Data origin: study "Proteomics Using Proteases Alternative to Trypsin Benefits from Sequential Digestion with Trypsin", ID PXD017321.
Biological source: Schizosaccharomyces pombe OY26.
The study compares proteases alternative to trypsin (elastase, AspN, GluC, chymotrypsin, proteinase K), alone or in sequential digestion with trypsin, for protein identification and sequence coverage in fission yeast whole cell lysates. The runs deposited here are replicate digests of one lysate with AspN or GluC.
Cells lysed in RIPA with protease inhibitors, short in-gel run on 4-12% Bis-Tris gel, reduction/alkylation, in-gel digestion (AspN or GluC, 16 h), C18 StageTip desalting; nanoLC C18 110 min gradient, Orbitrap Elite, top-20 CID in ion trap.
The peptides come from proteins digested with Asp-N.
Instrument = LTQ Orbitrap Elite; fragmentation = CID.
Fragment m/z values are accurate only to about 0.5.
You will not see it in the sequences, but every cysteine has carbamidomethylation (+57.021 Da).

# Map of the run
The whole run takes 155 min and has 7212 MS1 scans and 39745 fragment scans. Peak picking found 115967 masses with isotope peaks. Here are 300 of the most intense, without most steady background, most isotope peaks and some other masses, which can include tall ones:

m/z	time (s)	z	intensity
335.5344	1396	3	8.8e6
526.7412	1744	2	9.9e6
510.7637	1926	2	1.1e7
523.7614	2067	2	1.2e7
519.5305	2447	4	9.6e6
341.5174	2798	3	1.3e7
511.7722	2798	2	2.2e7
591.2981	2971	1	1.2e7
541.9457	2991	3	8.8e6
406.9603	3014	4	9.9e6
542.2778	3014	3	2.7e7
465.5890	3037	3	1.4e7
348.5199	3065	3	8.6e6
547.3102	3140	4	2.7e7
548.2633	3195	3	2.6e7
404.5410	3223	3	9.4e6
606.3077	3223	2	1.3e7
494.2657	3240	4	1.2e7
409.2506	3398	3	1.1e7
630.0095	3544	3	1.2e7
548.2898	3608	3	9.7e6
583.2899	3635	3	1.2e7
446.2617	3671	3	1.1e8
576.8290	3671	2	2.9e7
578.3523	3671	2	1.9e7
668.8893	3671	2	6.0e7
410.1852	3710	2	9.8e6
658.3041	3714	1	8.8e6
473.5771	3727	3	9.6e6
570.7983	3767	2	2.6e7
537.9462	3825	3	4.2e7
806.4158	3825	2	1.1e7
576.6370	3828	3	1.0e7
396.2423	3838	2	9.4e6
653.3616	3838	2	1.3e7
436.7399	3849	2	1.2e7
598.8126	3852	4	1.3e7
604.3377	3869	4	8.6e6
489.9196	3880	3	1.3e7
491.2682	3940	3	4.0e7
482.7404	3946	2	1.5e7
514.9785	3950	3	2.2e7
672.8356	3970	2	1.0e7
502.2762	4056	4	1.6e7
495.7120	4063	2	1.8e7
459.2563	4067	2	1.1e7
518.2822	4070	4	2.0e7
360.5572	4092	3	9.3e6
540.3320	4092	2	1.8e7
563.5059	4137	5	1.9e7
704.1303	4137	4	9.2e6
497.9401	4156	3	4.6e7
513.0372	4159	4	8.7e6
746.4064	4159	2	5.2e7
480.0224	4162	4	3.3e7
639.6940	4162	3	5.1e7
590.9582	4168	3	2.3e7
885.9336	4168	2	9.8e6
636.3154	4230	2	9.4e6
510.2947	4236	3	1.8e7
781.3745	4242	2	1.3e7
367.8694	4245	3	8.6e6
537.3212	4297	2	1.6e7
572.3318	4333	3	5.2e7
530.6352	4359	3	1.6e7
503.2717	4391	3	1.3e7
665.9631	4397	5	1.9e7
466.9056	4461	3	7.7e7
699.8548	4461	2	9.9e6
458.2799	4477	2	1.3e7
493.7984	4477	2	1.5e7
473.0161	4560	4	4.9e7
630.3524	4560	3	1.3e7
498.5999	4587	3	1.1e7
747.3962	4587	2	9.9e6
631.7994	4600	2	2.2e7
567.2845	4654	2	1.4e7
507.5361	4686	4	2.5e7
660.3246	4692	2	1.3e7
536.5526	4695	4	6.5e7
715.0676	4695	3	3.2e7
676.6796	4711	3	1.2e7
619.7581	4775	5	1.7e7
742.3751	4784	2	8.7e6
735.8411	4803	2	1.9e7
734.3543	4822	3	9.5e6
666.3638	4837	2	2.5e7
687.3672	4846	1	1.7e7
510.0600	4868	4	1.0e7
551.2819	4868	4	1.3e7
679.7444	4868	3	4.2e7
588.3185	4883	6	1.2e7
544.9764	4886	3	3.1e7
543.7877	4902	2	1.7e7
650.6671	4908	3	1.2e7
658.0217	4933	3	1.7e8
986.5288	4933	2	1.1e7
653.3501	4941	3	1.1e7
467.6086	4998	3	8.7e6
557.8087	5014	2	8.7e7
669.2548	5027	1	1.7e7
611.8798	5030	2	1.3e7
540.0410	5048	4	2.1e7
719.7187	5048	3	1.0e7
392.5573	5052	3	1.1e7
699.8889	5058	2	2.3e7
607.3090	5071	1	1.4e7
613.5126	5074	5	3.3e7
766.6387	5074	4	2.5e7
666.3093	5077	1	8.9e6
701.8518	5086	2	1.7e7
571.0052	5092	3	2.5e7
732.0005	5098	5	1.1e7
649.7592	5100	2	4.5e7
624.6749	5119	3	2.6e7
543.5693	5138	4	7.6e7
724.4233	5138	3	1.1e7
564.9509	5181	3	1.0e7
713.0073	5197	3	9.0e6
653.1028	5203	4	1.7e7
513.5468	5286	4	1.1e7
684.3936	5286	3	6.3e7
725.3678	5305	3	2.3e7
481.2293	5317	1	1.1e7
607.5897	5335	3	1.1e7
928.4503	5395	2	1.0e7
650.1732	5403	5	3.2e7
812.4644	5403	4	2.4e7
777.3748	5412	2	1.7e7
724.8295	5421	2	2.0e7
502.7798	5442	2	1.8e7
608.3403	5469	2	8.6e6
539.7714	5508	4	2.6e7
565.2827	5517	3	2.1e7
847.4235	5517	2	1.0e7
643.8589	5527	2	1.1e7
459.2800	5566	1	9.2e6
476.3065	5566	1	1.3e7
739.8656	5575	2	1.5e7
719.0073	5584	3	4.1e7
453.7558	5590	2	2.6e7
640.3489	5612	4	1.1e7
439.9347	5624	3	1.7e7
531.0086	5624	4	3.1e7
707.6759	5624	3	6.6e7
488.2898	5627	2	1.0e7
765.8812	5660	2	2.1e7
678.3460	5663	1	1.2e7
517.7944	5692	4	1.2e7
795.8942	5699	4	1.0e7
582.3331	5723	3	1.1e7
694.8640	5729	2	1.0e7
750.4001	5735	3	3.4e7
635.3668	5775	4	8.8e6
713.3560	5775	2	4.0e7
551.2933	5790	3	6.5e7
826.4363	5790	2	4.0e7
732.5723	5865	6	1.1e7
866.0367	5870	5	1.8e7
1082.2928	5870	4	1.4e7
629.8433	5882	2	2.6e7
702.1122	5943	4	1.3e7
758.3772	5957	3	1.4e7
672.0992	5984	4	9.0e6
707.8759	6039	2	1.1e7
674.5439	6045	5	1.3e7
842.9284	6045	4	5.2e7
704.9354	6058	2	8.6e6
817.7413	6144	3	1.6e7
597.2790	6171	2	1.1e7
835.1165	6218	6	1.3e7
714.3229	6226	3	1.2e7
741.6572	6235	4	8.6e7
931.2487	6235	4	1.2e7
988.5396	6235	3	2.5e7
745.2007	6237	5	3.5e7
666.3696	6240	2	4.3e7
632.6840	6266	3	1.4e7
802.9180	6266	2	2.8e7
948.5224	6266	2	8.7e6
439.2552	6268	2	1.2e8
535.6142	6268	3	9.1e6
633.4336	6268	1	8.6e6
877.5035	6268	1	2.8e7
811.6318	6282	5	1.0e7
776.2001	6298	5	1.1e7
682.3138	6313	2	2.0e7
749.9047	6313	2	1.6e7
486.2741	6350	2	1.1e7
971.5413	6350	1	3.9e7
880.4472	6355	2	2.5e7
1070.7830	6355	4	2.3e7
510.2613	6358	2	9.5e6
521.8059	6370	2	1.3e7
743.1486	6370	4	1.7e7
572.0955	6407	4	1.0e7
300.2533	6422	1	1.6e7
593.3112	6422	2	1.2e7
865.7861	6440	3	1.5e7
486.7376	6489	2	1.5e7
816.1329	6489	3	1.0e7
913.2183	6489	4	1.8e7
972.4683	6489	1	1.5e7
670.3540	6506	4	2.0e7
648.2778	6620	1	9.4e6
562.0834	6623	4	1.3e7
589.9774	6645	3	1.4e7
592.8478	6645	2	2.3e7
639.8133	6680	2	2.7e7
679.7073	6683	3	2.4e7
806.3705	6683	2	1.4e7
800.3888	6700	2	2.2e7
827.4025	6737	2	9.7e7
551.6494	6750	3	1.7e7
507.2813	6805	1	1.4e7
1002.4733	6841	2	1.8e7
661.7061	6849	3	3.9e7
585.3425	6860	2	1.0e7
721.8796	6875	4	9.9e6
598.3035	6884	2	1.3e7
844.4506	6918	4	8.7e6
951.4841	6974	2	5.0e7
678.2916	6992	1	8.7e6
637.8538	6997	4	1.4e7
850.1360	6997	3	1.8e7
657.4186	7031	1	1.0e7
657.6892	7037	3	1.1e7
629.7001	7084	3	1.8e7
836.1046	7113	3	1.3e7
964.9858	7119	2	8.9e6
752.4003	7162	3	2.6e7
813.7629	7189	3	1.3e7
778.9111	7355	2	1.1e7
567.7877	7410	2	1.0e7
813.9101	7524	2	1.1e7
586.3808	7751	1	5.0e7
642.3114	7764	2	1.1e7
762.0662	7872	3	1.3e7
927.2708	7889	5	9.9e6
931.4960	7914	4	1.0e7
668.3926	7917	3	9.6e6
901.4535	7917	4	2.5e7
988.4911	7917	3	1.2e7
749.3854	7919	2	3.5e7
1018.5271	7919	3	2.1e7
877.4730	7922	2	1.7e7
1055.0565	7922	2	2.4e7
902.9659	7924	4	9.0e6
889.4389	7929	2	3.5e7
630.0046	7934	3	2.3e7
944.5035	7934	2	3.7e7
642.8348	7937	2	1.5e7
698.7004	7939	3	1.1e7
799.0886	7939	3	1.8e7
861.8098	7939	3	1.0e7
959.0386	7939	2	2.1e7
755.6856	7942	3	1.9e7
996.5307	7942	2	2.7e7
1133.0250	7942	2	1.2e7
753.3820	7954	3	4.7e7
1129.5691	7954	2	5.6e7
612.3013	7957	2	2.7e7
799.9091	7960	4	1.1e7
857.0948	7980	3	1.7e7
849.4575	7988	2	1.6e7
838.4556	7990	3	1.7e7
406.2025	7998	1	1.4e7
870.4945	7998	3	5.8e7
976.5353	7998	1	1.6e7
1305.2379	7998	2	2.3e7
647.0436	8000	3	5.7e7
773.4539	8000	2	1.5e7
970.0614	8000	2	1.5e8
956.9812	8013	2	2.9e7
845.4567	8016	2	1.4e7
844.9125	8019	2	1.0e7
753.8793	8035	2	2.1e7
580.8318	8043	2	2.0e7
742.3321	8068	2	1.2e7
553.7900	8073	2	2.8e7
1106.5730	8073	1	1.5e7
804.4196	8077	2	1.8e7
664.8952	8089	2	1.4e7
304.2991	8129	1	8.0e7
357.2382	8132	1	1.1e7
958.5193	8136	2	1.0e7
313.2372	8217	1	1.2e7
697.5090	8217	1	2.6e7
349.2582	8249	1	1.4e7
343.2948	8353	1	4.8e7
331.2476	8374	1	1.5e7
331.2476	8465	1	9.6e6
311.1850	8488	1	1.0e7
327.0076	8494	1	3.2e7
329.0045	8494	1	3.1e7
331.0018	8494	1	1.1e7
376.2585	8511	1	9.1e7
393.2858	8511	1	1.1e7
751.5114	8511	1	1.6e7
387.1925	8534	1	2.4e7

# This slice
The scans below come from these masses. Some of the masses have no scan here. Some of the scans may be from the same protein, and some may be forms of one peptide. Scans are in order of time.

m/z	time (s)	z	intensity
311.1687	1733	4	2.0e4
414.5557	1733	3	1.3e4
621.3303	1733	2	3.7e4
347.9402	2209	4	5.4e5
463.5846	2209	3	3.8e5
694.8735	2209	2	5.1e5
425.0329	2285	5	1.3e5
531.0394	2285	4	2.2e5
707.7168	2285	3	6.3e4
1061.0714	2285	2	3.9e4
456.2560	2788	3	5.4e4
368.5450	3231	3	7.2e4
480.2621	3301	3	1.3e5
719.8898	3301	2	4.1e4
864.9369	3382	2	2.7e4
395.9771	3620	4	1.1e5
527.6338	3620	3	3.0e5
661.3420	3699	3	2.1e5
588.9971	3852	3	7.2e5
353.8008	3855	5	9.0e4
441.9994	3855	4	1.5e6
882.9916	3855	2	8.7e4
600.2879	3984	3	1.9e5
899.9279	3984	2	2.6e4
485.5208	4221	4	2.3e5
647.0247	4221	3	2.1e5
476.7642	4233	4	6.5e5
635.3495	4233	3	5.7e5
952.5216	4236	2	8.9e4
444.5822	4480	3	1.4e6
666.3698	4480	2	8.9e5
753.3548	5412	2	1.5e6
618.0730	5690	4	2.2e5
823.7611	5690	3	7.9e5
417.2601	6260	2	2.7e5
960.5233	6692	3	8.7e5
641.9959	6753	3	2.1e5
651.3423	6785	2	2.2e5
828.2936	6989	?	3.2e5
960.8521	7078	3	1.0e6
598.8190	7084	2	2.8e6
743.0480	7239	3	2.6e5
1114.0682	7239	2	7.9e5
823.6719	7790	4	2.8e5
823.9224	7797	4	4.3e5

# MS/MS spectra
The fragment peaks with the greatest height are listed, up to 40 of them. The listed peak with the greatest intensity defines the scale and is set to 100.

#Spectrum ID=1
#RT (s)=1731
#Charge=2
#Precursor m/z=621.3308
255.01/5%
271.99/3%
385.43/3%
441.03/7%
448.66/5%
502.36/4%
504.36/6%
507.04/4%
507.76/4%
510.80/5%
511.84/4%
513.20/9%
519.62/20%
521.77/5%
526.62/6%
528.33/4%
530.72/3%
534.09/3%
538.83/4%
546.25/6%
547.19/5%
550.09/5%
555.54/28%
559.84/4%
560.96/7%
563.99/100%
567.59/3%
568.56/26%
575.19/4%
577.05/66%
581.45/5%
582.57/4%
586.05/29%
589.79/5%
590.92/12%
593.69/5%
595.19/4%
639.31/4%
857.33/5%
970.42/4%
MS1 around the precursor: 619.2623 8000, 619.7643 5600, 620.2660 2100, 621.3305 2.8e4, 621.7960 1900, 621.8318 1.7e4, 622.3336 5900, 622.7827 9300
Ion assignments:
563.99: y9 2+
577.05: b9 2+
513.20: b8 2+
857.33: y7
255.01: b2-NH3
502.36: y4
639.31: y5
970.42: y8
271.99: b2
Assignment: DRLSMHRQKA
Assignment confidence: 99%
From: Pyruvate carboxylase (pyr1, Q9UUE1)

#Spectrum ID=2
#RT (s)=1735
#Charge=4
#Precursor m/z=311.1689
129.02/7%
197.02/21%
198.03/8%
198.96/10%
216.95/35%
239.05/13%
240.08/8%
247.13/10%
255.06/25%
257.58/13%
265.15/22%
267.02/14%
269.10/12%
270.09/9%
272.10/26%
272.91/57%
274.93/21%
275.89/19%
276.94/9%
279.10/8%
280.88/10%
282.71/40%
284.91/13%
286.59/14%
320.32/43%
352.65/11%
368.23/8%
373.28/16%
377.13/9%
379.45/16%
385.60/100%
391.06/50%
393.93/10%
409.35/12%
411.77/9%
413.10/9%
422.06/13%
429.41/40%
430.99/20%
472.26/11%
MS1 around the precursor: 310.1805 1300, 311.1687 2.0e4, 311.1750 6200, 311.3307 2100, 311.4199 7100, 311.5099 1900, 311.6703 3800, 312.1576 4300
Ion assignments:
385.60: y6 2+
320.32: y5 2+
429.41: y7 2+
272.10: b2
472.26: b4
Assignment: DRLSMHRQKA
Assignment confidence: 99%
From: Pyruvate carboxylase (pyr1, Q9UUE1)

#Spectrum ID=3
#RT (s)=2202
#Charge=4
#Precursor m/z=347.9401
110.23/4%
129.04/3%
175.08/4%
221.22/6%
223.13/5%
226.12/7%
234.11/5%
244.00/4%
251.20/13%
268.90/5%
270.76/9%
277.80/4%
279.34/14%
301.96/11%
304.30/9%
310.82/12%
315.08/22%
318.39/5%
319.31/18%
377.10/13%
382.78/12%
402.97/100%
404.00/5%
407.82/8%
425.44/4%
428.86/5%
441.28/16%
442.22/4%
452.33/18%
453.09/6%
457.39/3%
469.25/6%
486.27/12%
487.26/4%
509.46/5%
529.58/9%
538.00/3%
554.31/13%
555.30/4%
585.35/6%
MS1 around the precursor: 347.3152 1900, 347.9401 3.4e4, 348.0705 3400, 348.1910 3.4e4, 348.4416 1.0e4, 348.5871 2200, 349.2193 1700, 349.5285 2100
Ion assignments:
402.97: y6 2+
315.08: b3
452.33: y7 2+
441.28: y3
279.34: b8 3+
554.31: y4
382.78: y10 3+
486.27: b5
301.96: y7 3+
304.30: y2
226.12: b2-H2O
469.25: b5-NH3
585.35: b6
509.46: y8 2+
110.23: Imm-H
487.26: b5 isotope
175.08: y1
442.22: y3 isotope
555.30: y4 isotope
538.00: y9 2+
Assignment: DKAGNVIHLHER
Assignment confidence: 99%
From: Pyruvate carboxylase (pyr1, Q9UUE1)

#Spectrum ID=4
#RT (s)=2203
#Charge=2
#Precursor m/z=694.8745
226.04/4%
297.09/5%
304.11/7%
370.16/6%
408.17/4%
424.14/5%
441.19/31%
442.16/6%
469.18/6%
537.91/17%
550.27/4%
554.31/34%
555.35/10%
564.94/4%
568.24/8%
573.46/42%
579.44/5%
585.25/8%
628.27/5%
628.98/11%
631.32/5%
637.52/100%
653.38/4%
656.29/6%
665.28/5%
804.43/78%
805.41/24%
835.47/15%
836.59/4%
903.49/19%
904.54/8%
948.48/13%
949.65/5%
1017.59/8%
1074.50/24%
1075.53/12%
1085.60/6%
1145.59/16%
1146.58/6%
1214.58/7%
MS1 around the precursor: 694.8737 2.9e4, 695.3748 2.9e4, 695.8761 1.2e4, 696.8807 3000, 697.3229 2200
Same neutral mass as scan 3, in a different charge state and at about the same time. The peaks in common include that scan's b6, y2, y3, y4 and y9 2+.
Ion assignments:
637.52: y11 2+
804.43: y6
573.46: y10 2+
554.31: y4
441.19: y3
1074.50: y9
805.41: y6 isotope
903.49: y7
537.91: y9 2+
1145.59: y10
835.47: b8
948.48: b9
1075.53: y9 isotope
555.35: y4 isotope
568.24: b6-NH3
1017.59: y8
904.54: y7 isotope
585.25: b6
304.11: y2
1214.58: b11
442.16: y3 isotope
1085.60: b10
469.18: b5-NH3
1146.58: y10 isotope
949.65: b9 isotope
424.14: y3-NH3
297.09: b3-H2O
836.59: b8 isotope
226.04: b2-H2O
Assignment: DKAGNVIHLHER
Assignment confidence: 99%
From: Pyruvate carboxylase (pyr1, Q9UUE1)

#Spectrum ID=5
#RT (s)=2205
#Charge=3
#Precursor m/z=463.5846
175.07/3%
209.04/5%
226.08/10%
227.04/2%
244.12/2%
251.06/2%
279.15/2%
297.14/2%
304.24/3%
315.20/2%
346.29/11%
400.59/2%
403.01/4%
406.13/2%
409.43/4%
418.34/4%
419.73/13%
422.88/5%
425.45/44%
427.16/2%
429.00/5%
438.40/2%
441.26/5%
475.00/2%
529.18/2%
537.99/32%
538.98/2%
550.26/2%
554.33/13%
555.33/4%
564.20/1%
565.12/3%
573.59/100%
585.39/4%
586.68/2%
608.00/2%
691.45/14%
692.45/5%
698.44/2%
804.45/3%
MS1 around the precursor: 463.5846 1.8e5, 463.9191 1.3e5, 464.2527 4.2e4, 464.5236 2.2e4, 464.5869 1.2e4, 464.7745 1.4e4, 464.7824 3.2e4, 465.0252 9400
The same neutral mass as scan 3, at another charge and at about the same time. Recurring here: that scan's b3, b6, y1, y2, y3, y4, y6 2+ and y9 2+.
Ion assignments:
573.59: y10 2+
425.45: y11 3+
537.99: y9 2+
691.45: y5
419.73: y11-NH3 3+ or y11-H2O 3+
554.33: y4
346.29: y5 2+
226.08: b2-H2O
692.45: y5 isotope
441.26: y3
555.33: y4 isotope
418.34: b8 2+
403.01: y6 2+
585.39: b6
175.07: y1
804.45: y6
304.24: y2
698.44: b7
608.00: b11 2+
315.20: b3
244.12: b2
Assignment: DKAGNVIHLHER
Assignment confidence: 99%
From: Pyruvate carboxylase (pyr1, Q9UUE1)

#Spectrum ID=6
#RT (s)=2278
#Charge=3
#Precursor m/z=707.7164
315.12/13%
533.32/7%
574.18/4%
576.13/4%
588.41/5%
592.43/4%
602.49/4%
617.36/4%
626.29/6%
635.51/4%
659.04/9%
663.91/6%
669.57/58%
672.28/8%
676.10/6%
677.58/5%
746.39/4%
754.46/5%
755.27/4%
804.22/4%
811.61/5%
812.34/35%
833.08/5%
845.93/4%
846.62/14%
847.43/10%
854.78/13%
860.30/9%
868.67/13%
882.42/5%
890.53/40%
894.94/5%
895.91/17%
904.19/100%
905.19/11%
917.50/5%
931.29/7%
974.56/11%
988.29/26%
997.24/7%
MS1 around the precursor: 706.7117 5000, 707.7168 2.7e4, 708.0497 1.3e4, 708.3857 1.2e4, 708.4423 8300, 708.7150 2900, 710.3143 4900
Ion assignments:
904.19: b15 2+
669.57: y17 3+
812.34: b13 2+
988.29: b17 2+
868.67: b14 2+
315.12: y3
659.04: b17 3+
746.39: b6
Assignment: DCSVQRRHQKVVEIAPAK
Assignment confidence: 90%
From: Pyruvate carboxylase (pyr1, Q9UUE1)

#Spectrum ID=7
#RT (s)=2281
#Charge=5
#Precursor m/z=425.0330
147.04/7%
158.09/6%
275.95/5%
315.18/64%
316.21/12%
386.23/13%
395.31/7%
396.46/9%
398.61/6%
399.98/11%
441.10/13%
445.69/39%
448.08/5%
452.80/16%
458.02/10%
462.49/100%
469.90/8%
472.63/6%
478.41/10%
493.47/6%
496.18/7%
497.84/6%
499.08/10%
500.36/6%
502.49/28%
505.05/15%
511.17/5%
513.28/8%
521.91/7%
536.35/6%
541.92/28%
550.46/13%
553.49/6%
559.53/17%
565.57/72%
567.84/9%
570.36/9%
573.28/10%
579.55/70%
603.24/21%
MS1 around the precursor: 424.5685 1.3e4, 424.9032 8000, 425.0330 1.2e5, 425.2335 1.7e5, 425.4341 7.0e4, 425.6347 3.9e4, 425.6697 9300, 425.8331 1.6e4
Ion assignments:
579.55: b14 3+
315.18: y3
541.92: y10 2+ or b13 3+
603.24: b15 3+
386.23: y4
499.08: y5 or b12 3+
147.04: y1
158.09: y3 2+
275.95: b2
Assignment: DCSVQRRHQKVVEIAPAK
Assignment confidence: 90%
From: Pyruvate carboxylase (pyr1, Q9UUE1)

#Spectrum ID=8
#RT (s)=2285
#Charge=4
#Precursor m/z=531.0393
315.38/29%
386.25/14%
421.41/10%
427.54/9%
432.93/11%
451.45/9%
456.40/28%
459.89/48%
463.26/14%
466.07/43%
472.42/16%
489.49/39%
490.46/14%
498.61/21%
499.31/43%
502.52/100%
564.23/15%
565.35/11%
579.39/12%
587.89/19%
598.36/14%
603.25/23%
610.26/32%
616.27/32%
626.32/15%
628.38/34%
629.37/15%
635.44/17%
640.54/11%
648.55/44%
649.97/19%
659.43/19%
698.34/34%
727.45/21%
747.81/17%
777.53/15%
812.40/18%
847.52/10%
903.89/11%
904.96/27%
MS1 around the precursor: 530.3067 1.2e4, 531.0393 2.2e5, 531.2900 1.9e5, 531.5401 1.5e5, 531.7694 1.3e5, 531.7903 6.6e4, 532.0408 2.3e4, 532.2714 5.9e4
Same neutral mass as scan 7, in a different charge state and at about the same time. The peaks in common include that scan's b15 3+, y3 and y4.
Ion assignments:
648.55: b10 2+
499.31: y5
628.38: y6
698.34: b11 2+
616.27: y16 3+
610.26: y11 2+
315.38: y3
603.25: b15 3+
727.45: y7
812.40: b13 2+
747.81: b12 2+
629.37: y6 isotope
386.25: y4
903.89: b15 2+
Assignment: DCSVQRRHQKVVEIAPAK
Assignment confidence: 99%
From: Pyruvate carboxylase (pyr1, Q9UUE1)

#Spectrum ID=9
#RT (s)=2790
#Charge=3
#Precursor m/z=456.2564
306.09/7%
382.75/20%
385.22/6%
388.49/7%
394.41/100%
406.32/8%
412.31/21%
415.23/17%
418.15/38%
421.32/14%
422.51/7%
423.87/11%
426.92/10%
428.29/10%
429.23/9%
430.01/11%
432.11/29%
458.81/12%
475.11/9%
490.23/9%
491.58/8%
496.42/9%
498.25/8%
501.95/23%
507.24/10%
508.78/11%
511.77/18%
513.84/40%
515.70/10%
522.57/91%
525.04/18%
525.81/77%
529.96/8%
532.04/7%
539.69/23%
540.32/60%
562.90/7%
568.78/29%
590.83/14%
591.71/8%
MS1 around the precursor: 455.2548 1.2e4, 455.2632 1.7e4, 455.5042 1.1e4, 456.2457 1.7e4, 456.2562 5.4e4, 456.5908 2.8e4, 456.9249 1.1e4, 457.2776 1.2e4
Ion assignments:
394.41: y10 3+
522.57: y9 2+
418.15: y11 3+
590.83: y10 2+
Assignment: DAHQSLLATRVR
Assignment confidence: 65%
From: Pyruvate carboxylase (pyr1, Q9UUE1), if the peptide is right

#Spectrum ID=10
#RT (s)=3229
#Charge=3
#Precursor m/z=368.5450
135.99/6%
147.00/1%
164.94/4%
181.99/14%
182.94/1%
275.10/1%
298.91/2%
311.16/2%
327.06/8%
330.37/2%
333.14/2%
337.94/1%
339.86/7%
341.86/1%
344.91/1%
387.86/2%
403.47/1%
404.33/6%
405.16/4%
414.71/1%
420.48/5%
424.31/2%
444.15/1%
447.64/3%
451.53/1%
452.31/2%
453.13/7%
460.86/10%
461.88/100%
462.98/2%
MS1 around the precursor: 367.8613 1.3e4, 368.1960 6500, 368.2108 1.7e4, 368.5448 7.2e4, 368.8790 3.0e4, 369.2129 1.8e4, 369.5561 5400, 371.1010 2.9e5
Ion assignments:
461.88: b8 2+
181.99: y1
135.99: Imm-Y
330.37: y8 3+
Assignment: DPKIRQALY
Assignment confidence: 70%
From: Pyruvate carboxylase (pyr1, Q9UUE1), if the peptide is right

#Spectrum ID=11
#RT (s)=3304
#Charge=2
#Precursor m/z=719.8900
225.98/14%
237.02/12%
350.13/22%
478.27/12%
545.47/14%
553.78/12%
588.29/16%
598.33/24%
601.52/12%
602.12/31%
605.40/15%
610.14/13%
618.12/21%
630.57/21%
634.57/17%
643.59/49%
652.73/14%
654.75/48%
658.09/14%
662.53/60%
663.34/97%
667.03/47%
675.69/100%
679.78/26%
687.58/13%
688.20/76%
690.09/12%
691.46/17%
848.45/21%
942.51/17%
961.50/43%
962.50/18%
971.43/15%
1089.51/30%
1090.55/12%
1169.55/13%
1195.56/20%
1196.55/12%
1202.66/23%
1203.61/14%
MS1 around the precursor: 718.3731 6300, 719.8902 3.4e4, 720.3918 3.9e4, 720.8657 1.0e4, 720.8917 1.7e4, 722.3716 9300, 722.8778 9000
Ion assignments:
662.53: y11 2+
961.50: b8
602.12: b10 2+
1089.51: b9
598.33: y10 2+
1202.66: b10
350.13: y3
848.45: b7
1195.56: y10
962.50: b8 isotope
588.29: b5-H2O
545.47: b9 2+
225.98: b2-H2O
1203.61: b10 isotope
1090.55: b9 isotope
237.02: y2
1196.55: y10 isotope
478.27: y4
Assignment: DKPKHIEIQLM(ox)A
Assignment confidence: 99%
From: Pyruvate carboxylase (pyr1, Q9UUE1)

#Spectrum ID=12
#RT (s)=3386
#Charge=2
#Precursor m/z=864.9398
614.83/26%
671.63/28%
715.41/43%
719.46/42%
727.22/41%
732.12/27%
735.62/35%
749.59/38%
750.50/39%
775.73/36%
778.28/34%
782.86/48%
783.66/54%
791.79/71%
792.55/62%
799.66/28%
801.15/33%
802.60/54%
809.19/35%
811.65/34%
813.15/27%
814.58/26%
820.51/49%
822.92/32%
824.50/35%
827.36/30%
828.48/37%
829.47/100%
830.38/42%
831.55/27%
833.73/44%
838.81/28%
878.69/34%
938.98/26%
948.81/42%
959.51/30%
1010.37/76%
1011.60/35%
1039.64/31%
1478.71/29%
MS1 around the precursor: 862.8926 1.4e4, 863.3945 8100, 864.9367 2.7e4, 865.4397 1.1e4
Ion assignments:
1010.37: b9
833.73: y7
719.46: y6
735.62: b13 2+
1478.71: y13
671.63: b12 2+
799.66: y14-H2O 2+
Assignment: LHNQSTNTNPFSKLQ
Assignment confidence: 80%
From: Pyruvate carboxylase (pyr1, Q9UUE1), if the peptide is right

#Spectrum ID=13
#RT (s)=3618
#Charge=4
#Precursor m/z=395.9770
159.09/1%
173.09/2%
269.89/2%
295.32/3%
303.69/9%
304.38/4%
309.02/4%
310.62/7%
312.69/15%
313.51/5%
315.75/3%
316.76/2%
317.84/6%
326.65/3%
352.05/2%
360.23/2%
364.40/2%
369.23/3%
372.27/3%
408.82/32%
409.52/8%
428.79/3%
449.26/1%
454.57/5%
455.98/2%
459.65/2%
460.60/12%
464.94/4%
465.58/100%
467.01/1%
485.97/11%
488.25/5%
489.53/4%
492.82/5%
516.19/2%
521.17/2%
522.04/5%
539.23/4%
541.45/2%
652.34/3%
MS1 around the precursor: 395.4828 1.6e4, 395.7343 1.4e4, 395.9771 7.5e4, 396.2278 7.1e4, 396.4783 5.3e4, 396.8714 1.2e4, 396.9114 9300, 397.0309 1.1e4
Ion assignments:
465.58: y8 2+
408.82: y7 2+
460.60: b9-H2O 2+ or b9-NH3 2+
488.25: y4
539.23: b5
652.34: b6
372.27: y3-NH3
Assignment: DAHQSLLATRVRTI
Assignment confidence: 90%
From: Pyruvate carboxylase (pyr1, Q9UUE1)

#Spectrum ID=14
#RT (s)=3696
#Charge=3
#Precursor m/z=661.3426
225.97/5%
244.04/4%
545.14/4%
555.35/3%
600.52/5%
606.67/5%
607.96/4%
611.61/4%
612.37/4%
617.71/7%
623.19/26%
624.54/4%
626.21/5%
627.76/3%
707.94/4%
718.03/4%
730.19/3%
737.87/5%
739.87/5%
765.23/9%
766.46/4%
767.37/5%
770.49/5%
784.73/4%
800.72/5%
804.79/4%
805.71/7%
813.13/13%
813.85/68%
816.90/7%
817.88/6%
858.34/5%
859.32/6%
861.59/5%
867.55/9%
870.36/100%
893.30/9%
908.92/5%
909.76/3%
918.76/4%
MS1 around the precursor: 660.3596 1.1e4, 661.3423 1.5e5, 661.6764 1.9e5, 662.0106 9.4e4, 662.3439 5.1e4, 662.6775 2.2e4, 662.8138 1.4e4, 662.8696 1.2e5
Ion assignments:
870.36: y15 2+
813.85: y14 2+
623.19: y16 3+
893.30: y7
765.23: y6
867.55: b15 2+
816.90: b14 2+
767.37: b13 2+
244.04: b2
Assignment: DKISTRGFAIQCRVTTE
Assignment confidence: 99%
From: Pyruvate carboxylase (pyr1, Q9UUE1)

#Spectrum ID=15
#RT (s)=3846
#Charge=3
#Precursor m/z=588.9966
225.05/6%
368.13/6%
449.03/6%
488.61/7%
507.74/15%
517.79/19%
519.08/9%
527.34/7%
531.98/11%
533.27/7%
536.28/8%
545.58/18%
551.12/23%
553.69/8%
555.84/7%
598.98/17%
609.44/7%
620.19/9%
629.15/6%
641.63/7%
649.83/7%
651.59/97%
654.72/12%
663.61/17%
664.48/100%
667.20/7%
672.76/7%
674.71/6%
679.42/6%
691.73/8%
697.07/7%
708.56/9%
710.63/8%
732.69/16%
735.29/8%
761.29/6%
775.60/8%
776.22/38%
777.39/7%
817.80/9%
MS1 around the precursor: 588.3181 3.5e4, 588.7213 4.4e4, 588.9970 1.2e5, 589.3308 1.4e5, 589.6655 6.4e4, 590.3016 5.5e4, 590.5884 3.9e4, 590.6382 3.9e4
Ion assignments:
776.22: y13 2+
517.79: y13 3+
545.58: b14 3+
732.69: y12 2+
507.74: y8 2+ or b13 3+
817.80: b14 2+
536.28: b5
Assignment: DVSHPSEKGWRKLLL
Assignment confidence: 99%
From: Pyruvate carboxylase (pyr1, Q9UUE1)

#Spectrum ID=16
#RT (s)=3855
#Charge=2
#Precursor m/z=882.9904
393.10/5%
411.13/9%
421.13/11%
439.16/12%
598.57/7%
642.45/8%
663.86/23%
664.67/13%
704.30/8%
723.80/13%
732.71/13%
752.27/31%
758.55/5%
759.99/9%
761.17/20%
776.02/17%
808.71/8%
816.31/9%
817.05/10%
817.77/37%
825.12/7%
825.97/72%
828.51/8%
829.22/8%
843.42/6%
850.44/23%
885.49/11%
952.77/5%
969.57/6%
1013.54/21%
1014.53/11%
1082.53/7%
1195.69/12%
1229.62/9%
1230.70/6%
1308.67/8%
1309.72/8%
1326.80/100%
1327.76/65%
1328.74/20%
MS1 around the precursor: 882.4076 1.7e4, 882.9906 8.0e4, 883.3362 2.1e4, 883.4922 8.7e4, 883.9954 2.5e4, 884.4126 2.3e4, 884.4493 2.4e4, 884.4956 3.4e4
The same neutral mass as scan 15, in a different charge state and at about the same time. Recurring here: that scan's b14 2+, y12 2+ and y13 2+.
Ion assignments:
1326.80: y11
825.97: y14 2+
1327.76: y11 isotope
817.77: b14 2+
752.27: b7
663.86: y11 2+
1013.54: y8
776.02: y13 2+
732.71: y12 2+
439.16: b4
421.13: b4-H2O
1014.53: y8 isotope
885.49: y7
1229.62: y10
411.13: a4
642.45: y5
1308.67: y11-H2O
828.51: y6
704.30: b12 2+
1230.70: y10 isotope
Assignment: DVSHPSEKGWRKLLL
Assignment confidence: 99%
From: Pyruvate carboxylase (pyr1, Q9UUE1)

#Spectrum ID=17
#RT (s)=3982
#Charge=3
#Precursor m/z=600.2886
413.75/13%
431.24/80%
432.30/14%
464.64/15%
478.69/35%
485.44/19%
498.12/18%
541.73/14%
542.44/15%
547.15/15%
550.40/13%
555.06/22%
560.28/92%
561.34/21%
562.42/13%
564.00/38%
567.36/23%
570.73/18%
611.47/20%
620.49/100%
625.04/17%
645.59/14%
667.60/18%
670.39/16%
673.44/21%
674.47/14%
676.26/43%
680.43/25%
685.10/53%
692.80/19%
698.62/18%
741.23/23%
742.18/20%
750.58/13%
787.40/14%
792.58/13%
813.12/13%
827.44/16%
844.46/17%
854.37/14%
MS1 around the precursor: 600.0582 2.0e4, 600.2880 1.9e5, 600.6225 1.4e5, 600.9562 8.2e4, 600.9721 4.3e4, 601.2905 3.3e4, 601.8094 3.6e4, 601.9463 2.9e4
Ion assignments:
620.49: b12 2+
560.28: y5
431.24: y4
685.10: b13 2+
564.00: b11 2+
478.69: b9 2+
741.23: b7
673.44: y6
561.34: y5 isotope
844.46: y8
432.30: y4 isotope
645.59: y12 2+
854.37: b8
787.40: y7
813.12: b16 2+
Assignment: DGHTVACLTGNLEGAQR
Assignment confidence: 99%
From: ATP-dependent RNA helicase dbp5 (dbp5, Q09747)

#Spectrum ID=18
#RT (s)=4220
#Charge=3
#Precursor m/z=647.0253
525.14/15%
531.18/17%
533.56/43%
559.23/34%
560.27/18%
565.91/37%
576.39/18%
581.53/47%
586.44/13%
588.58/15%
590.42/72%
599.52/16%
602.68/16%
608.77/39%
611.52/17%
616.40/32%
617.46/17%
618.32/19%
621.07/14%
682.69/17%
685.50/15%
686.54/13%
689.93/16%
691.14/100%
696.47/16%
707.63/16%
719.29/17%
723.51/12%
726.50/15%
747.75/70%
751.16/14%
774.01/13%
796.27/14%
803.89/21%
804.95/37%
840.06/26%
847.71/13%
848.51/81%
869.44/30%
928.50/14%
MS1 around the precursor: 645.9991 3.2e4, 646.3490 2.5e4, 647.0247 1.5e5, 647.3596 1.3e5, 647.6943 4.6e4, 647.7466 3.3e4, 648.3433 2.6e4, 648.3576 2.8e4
Ion assignments:
691.14: y12 2+
747.75: y13 2+
608.77: y16 3+
804.95: b14 2+ or y14 2+
565.91: y15 3+
559.23: b5
869.44: b15 2+
685.50: y6
928.50: y8
586.44: y5
Assignment: DESNLIPNKNEVRVKLA
Assignment confidence: 99%
From: ATP-dependent RNA helicase dbp5 (dbp5, Q09747)

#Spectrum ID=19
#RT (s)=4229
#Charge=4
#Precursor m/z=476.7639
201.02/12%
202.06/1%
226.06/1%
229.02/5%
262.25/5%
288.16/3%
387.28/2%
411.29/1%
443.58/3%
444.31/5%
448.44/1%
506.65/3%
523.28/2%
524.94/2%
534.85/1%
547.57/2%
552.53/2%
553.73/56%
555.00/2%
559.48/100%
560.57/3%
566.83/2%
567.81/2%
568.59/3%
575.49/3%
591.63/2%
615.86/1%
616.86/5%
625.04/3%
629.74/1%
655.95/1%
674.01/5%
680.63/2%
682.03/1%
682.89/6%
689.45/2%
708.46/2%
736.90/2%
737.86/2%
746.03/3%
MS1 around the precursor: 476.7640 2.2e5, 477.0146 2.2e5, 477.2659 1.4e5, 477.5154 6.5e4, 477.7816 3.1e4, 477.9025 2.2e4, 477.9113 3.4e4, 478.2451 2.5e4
Ion assignments:
559.48: y16 3+
553.73: y16-H2O 3+ or y16-NH3 3+
201.02: a2
444.31: y4
616.86: b11 2+
674.01: b13 2+
229.02: b2
575.49: y11 2+
746.03: y14 2+
625.04: y12 2+
288.16: y2
Assignment: DIGKIEVYRSAGGNGVRL
Assignment confidence: 99%
From: Pyruvate carboxylase (pyr1, Q9UUE1)

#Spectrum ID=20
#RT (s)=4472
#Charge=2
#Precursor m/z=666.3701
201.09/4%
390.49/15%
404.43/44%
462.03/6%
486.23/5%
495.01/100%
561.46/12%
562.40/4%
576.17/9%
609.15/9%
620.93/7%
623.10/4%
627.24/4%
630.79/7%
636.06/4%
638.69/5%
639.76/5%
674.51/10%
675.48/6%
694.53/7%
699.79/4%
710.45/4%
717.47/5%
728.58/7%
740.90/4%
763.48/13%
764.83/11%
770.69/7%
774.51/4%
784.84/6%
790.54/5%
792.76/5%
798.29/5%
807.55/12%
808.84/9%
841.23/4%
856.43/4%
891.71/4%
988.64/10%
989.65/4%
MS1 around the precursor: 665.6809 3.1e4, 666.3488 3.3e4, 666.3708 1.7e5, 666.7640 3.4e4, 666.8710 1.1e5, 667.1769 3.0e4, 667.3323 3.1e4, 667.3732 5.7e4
Ion assignments:
495.01: y8 2+
763.48: y6
988.64: y8
576.17: b10 2+
609.15: y10 2+
891.71: y7
989.65: y8 isotope
201.09: a2
Assignment: DLDPKIRQALY
Assignment confidence: 98%
From: Pyruvate carboxylase (pyr1, Q9UUE1)

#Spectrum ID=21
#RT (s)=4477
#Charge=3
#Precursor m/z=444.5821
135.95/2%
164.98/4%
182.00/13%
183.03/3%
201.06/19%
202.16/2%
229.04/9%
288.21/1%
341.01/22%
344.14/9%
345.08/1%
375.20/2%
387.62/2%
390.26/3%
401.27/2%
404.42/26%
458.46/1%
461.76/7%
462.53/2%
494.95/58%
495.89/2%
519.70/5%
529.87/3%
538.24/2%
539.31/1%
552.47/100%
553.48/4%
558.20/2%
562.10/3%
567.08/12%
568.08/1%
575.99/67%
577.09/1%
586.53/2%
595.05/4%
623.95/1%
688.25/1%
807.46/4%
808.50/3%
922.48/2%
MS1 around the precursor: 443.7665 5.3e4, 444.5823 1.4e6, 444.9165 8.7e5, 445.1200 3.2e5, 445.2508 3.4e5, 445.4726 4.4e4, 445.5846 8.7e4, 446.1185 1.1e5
Ion assignments:
552.47: y9 2+
575.99: b10 2+
494.95: y8 2+
201.06: a2
182.00: y1
567.08: b10-H2O 2+
229.04: b2
344.14: b3
135.95: Imm-Y
Assignment: DLDPKIRQALY
Assignment confidence: 90%
From: Pyruvate carboxylase (pyr1, Q9UUE1)

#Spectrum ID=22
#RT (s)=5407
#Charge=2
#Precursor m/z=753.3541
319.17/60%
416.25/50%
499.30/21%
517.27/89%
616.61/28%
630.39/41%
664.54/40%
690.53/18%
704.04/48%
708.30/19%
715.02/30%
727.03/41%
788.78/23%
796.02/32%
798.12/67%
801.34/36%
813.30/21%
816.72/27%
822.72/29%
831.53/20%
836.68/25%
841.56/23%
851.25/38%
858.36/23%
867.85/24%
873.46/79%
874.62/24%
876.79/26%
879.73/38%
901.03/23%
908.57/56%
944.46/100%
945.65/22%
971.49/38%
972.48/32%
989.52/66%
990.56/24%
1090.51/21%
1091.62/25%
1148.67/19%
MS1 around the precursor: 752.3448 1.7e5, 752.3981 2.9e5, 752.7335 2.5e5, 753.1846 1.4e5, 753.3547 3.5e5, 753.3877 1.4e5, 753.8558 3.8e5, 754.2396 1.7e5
Ion assignments:
944.46: y9
517.27: y4
873.46: y8
989.52: b11
319.17: y2
416.25: y3
630.39: y5
971.49: b11-H2O
1091.62: y10
990.56: b11 isotope
874.62: y8 isotope
858.36: b10-H2O
945.65: y9 isotope
1090.51: b12
499.30: y4-H2O
1148.67: y11
Assignment: DGANGFAGSVITPHY
Assignment confidence: 99%
From: Pyruvate carboxylase (pyr1, Q9UUE1)

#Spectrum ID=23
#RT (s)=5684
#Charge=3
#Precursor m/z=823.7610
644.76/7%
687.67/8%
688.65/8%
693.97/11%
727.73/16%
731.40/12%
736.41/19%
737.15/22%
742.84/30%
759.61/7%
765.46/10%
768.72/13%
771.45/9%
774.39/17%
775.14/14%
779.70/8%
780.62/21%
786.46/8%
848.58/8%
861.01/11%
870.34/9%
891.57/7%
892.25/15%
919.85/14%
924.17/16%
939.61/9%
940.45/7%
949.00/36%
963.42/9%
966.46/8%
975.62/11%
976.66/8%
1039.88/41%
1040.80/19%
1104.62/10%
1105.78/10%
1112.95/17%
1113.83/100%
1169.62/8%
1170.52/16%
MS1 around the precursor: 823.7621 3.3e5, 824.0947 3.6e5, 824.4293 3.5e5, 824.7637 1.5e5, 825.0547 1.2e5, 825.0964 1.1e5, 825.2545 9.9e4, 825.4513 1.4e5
Ion assignments:
1039.88: b19 2+
1112.95: b20 2+
693.97: y12 2+
939.61: b17 2+
1169.62: b21 2+
Assignment: DDAIKIAKEVKYCNAGTAEFLL
Assignment confidence: 90%
From: Pyruvate carboxylase (pyr1, Q9UUE1)

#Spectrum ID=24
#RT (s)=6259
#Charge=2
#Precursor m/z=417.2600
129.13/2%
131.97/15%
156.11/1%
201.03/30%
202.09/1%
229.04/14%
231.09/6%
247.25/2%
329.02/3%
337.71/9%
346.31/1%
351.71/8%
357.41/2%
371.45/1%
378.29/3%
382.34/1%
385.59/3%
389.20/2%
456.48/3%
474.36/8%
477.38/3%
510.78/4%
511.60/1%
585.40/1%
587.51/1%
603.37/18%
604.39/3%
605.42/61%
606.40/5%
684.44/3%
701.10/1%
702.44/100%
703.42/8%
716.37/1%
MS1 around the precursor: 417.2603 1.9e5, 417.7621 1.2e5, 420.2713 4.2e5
Ion assignments:
702.44: b6
605.42: y5
201.03: a2
603.37: b5
131.97: y1
229.04: b2
703.42: b6 isotope
231.09: y2
606.40: y5 isotope
684.44: b6-H2O
477.38: y4
456.48: b4
604.39: b5 isotope
378.29: y3
Assignment: DIKVFVL
Assignment confidence: 99%
From: ATP-dependent RNA helicase dbp5 (dbp5, Q09747)

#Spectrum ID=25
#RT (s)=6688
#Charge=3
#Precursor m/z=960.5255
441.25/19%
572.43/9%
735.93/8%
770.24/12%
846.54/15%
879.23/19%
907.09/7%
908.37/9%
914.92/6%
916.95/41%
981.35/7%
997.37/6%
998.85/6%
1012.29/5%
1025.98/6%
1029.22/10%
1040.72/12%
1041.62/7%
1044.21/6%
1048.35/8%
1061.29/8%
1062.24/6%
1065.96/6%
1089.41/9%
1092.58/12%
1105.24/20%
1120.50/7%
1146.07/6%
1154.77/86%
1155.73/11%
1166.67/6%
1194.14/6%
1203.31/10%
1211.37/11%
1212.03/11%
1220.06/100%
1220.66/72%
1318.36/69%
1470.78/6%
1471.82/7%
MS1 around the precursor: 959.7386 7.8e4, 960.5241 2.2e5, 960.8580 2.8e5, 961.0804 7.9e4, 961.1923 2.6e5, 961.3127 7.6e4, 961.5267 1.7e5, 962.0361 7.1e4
Ion assignments:
1220.06: b24 2+
1154.77: b23 2+
1318.36: b26 2+
916.95: b27 3+
1105.24: b22 2+
441.25: y4
846.54: y16-H2O 2+ or b25 3+
770.24: y14 2+ or b23 3+
1211.37: b24-H2O 2+
572.43: y5
1471.82: b15 isotope
1470.78: b15
1012.29: y19 2+
Assignment: DLAVNGSSIKGQNGEPALKSEIVMPVLL
Assignment confidence: 90%
From: Pyruvate carboxylase (pyr1, Q9UUE1)

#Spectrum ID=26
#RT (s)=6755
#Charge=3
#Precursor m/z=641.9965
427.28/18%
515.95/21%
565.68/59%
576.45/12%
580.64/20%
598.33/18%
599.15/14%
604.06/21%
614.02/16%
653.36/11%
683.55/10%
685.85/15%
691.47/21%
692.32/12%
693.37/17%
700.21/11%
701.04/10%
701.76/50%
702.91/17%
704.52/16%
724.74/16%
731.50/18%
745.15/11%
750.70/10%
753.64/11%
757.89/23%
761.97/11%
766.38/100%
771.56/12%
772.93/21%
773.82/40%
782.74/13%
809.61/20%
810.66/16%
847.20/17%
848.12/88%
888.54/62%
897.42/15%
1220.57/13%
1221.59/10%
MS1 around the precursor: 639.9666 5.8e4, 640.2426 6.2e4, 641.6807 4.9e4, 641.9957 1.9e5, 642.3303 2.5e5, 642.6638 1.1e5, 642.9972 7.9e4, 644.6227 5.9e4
Ion assignments:
766.38: y13 2+
565.68: y14 3+
701.76: y12 2+
515.95: y9 2+
580.64: y10 2+
704.52: y6
1220.57: b10
576.45: y5
1221.59: b10 isotope
Assignment: DDYEELEKVVKNALKM
Assignment confidence: 99%
From: ATP-dependent RNA helicase dbp5 (dbp5, Q09747)

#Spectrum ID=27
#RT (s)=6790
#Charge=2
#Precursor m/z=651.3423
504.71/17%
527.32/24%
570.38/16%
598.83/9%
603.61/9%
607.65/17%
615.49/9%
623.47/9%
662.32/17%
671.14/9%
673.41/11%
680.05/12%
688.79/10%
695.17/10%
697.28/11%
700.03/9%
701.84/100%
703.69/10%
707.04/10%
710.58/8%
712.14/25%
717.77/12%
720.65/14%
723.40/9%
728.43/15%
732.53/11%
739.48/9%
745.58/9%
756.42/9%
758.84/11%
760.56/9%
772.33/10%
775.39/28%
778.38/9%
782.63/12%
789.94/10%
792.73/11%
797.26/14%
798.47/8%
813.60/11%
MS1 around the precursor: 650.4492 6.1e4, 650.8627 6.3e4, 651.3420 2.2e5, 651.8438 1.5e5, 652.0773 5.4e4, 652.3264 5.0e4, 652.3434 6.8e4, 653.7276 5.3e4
Ion assignments:
775.39: y8
527.32: b5
662.32: y7
Assignment: DAQIVIGTPGTVM
Assignment confidence: 90%
From: ATP-dependent RNA helicase dbp5 (dbp5, Q09747)

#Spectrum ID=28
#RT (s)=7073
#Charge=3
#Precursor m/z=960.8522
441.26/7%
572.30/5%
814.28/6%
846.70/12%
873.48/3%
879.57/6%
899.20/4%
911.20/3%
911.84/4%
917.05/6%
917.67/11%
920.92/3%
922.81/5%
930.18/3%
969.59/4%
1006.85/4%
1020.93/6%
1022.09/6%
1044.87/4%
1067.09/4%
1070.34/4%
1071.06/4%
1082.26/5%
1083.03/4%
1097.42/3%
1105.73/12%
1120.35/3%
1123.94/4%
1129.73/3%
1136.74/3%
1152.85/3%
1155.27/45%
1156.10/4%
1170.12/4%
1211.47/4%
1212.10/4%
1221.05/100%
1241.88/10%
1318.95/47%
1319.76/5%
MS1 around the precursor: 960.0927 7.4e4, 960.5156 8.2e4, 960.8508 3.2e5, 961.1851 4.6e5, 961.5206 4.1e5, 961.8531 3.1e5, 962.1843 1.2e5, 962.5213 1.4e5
Against scan 25, the neutral mass is about 0.98 Da heavier. The peaks in common include scan 25's b22 2+, y4 and y5.
Ion assignments:
1221.05: b24 2+
1318.95: b26 2+
1155.27: b23 2+
1105.73: b22 2+
846.70: b25 3+
1241.88: y24 2+ or y11
441.26: y4
572.30: y5
Assignment: DLAVNGSSIKGQN(deam)GEPALKSEIVMPVLL
Assignment confidence: 55%
From: Pyruvate carboxylase (pyr1, Q9UUE1), if the peptide is right

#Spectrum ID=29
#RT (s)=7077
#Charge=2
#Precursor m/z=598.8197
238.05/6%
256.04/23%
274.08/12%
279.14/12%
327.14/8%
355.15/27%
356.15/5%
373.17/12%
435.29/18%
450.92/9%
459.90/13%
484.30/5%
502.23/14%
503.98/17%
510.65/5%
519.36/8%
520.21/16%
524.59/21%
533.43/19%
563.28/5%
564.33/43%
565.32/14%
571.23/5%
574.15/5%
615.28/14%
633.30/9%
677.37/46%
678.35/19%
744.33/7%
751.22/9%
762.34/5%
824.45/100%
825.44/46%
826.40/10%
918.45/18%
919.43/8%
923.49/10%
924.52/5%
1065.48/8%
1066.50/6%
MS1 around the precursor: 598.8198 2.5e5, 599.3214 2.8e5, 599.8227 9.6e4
Ion assignments:
824.45: y6
677.37: y5
825.44: y6 isotope
564.33: y4
355.15: b4-H2O
256.04: b3-H2O
533.43: b9 2+
678.35: y5 isotope
918.45: b8
435.29: y3
503.98: y8-H2O 2+
520.21: b5
502.23: b5-H2O
565.32: y4 isotope
615.28: b6-H2O
459.90: b8 2+
279.14: y2
274.08: b3
373.17: b4
923.49: y7
633.30: b6
919.43: b8 isotope
1065.48: b9
744.33: b7-H2O
1066.50: b9 isotope
924.52: y7 isotope
762.34: b7
Assignment: DGTVFIERFL
Assignment confidence: 99%
From: Pyruvate carboxylase (pyr1, Q9UUE1)

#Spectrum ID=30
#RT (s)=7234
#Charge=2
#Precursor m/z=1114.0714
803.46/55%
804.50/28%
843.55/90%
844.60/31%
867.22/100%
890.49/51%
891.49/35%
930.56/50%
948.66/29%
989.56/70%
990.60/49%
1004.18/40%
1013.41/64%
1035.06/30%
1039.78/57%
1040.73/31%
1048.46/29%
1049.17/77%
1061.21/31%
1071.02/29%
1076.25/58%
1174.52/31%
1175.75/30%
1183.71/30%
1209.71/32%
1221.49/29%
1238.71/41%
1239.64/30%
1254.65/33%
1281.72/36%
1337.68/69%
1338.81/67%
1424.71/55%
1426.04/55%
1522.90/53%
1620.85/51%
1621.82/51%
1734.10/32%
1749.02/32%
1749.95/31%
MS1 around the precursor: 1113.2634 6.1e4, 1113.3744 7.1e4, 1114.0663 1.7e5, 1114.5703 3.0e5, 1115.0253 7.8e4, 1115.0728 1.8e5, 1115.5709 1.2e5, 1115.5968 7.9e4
Ion assignments:
867.22: y17 2+
989.56: b9
1337.68: y13 or b12
1424.71: b13
803.46: y8
1522.90: y15
890.49: b8 or y9
1621.82: b15 isotope
1620.85: b15
990.60: b9 isotope
1238.71: y12
1749.02: b17
1749.95: b17 isotope
1174.52: b11
1239.64: y12 isotope
948.66: y18 2+
804.50: y8 isotope
Assignment: DESYPIGKVGQYSPVGAYLAI
Assignment confidence: 99%
From: Pyruvate carboxylase (pyr1, Q9UUE1)

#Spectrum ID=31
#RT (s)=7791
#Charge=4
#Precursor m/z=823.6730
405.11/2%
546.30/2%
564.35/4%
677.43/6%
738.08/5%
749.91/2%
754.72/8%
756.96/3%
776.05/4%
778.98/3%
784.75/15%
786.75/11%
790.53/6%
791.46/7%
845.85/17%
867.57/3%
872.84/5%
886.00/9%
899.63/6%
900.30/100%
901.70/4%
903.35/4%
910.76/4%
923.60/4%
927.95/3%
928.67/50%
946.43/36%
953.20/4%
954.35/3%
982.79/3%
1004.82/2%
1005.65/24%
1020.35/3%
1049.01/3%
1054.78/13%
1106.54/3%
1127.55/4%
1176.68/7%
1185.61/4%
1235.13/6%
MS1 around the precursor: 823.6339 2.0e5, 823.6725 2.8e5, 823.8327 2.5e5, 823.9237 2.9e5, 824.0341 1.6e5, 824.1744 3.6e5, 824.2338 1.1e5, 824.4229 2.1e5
Compared with scan 29, the neutral mass is about 2095.04 Da heavier. Recurring here: scan 29's y4, y5 and y7.
Ion assignments:
946.43: b17 2+
1005.65: b27 3+
784.75: b22-H2O 3+ or b22-NH3 3+
677.43: y5
923.60: y7
564.35: y4
1106.54: b9
546.30: y4-H2O
Assignment: DTLKESFERARSEALASFGDGTVFIERFL
Assignment confidence: 90%
From: Pyruvate carboxylase (pyr1, Q9UUE1)

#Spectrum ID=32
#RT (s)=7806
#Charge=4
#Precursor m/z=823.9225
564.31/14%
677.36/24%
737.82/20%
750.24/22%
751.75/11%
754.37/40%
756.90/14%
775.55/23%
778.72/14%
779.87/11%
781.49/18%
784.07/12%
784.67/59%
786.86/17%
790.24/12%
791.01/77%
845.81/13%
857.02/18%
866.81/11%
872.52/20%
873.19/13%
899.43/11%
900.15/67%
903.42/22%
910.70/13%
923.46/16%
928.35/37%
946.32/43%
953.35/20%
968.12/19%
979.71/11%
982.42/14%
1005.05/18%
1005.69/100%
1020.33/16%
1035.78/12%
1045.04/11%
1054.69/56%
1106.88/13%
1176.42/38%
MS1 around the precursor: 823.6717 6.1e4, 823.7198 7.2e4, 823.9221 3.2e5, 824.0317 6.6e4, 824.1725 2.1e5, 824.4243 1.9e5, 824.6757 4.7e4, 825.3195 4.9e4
Ion assignments:
946.32: b17 2+
677.36: y5
903.42: b16 2+
953.35: b26 3+
923.46: y7
564.31: y4
756.90: b21 3+
Assignment: DTLKESFERARSEALASFGDGTVFIERFL with an M+1 precursor
Assignment confidence: 99%
From: Pyruvate carboxylase (pyr1, Q9UUE1)

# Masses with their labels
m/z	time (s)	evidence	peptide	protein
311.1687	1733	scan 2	DRLSMHRQKA	pyr1
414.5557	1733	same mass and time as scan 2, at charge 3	DRLSMHRQKA	pyr1
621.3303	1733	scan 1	DRLSMHRQKA	pyr1
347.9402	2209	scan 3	DKAGNVIHLHER	pyr1
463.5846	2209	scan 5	DKAGNVIHLHER	pyr1
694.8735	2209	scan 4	DKAGNVIHLHER	pyr1
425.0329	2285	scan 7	DCSVQRRHQKVVEIAPAK	pyr1
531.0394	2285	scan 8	DCSVQRRHQKVVEIAPAK	pyr1
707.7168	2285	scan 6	DCSVQRRHQKVVEIAPAK	pyr1
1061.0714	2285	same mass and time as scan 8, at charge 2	DCSVQRRHQKVVEIAPAK	pyr1
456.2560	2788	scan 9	DAHQSLLATRVR (uncertain)	pyr1, if the peptide is right
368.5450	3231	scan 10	DPKIRQALY (uncertain)	pyr1, if the peptide is right
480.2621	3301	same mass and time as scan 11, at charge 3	DKPKHIEIQLM(ox)A	pyr1
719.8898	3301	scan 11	DKPKHIEIQLM(ox)A	pyr1
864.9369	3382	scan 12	LHNQSTNTNPFSKLQ (uncertain)	pyr1, if the peptide is right
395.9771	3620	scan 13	DAHQSLLATRVRTI	pyr1
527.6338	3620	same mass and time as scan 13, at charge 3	DAHQSLLATRVRTI	pyr1
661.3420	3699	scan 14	DKISTRGFAIQCRVTTE	pyr1
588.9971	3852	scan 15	DVSHPSEKGWRKLLL	pyr1
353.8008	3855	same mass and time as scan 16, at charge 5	DVSHPSEKGWRKLLL	pyr1
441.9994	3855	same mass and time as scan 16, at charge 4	DVSHPSEKGWRKLLL	pyr1
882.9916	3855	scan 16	DVSHPSEKGWRKLLL	pyr1
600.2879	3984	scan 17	DGHTVACLTGNLEGAQR	dbp5
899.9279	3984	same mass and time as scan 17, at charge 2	DGHTVACLTGNLEGAQR	dbp5
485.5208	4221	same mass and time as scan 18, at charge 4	DESNLIPNKNEVRVKLA	dbp5
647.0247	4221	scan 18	DESNLIPNKNEVRVKLA	dbp5
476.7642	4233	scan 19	DIGKIEVYRSAGGNGVRL	pyr1
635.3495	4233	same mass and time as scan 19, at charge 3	DIGKIEVYRSAGGNGVRL	pyr1
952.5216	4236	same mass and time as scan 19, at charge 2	DIGKIEVYRSAGGNGVRL	pyr1
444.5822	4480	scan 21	DLDPKIRQALY	pyr1
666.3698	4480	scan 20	DLDPKIRQALY	pyr1
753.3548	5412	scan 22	DGANGFAGSVITPHY	pyr1
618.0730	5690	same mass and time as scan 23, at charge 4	DDAIKIAKEVKYCNAGTAEFLL	pyr1
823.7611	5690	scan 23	DDAIKIAKEVKYCNAGTAEFLL	pyr1
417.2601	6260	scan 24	DIKVFVL	dbp5
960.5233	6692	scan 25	DLAVNGSSIKGQNGEPALKSEIVMPVLL	pyr1
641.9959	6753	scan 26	DDYEELEKVVKNALKM	dbp5
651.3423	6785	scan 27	DAQIVIGTPGTVM	dbp5
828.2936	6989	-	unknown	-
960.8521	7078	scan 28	DLAVNGSSIKGQN(deam)GEPALKSEIVMPVLL (uncertain)	pyr1, if the peptide is right
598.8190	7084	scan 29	DGTVFIERFL	pyr1
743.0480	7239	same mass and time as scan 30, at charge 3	DESYPIGKVGQYSPVGAYLAI	pyr1
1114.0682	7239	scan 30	DESYPIGKVGQYSPVGAYLAI	pyr1
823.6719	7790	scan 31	DTLKESFERARSEALASFGDGTVFIERFL	pyr1
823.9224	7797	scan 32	DTLKESFERARSEALASFGDGTVFIERFL with an M+1 precursor	pyr1

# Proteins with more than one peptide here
- Scans 1, 2, 3, 4, 5, 6, 7, 8, 11, 13, 14, 15, 16, 19, 20, 21, 22, 23, 25, 29, 30, 31 and 32: 15 peptides of Pyruvate carboxylase (pyr1, Q9UUE1). These scans cover residues 67-97, 209-312, 363-379, 388-420, 504-531, 539-553 and 579-592 of its 1185 residues. Scans 9, 10, 12 and 28 may belong here too.
- Scans 17, 18, 24, 26 and 27: 5 peptides of ATP-dependent RNA helicase dbp5 (dbp5, Q09747). These scans cover residues 84-100, 230-242, 254-260, 375-391 and 488-503 of its 503 residues.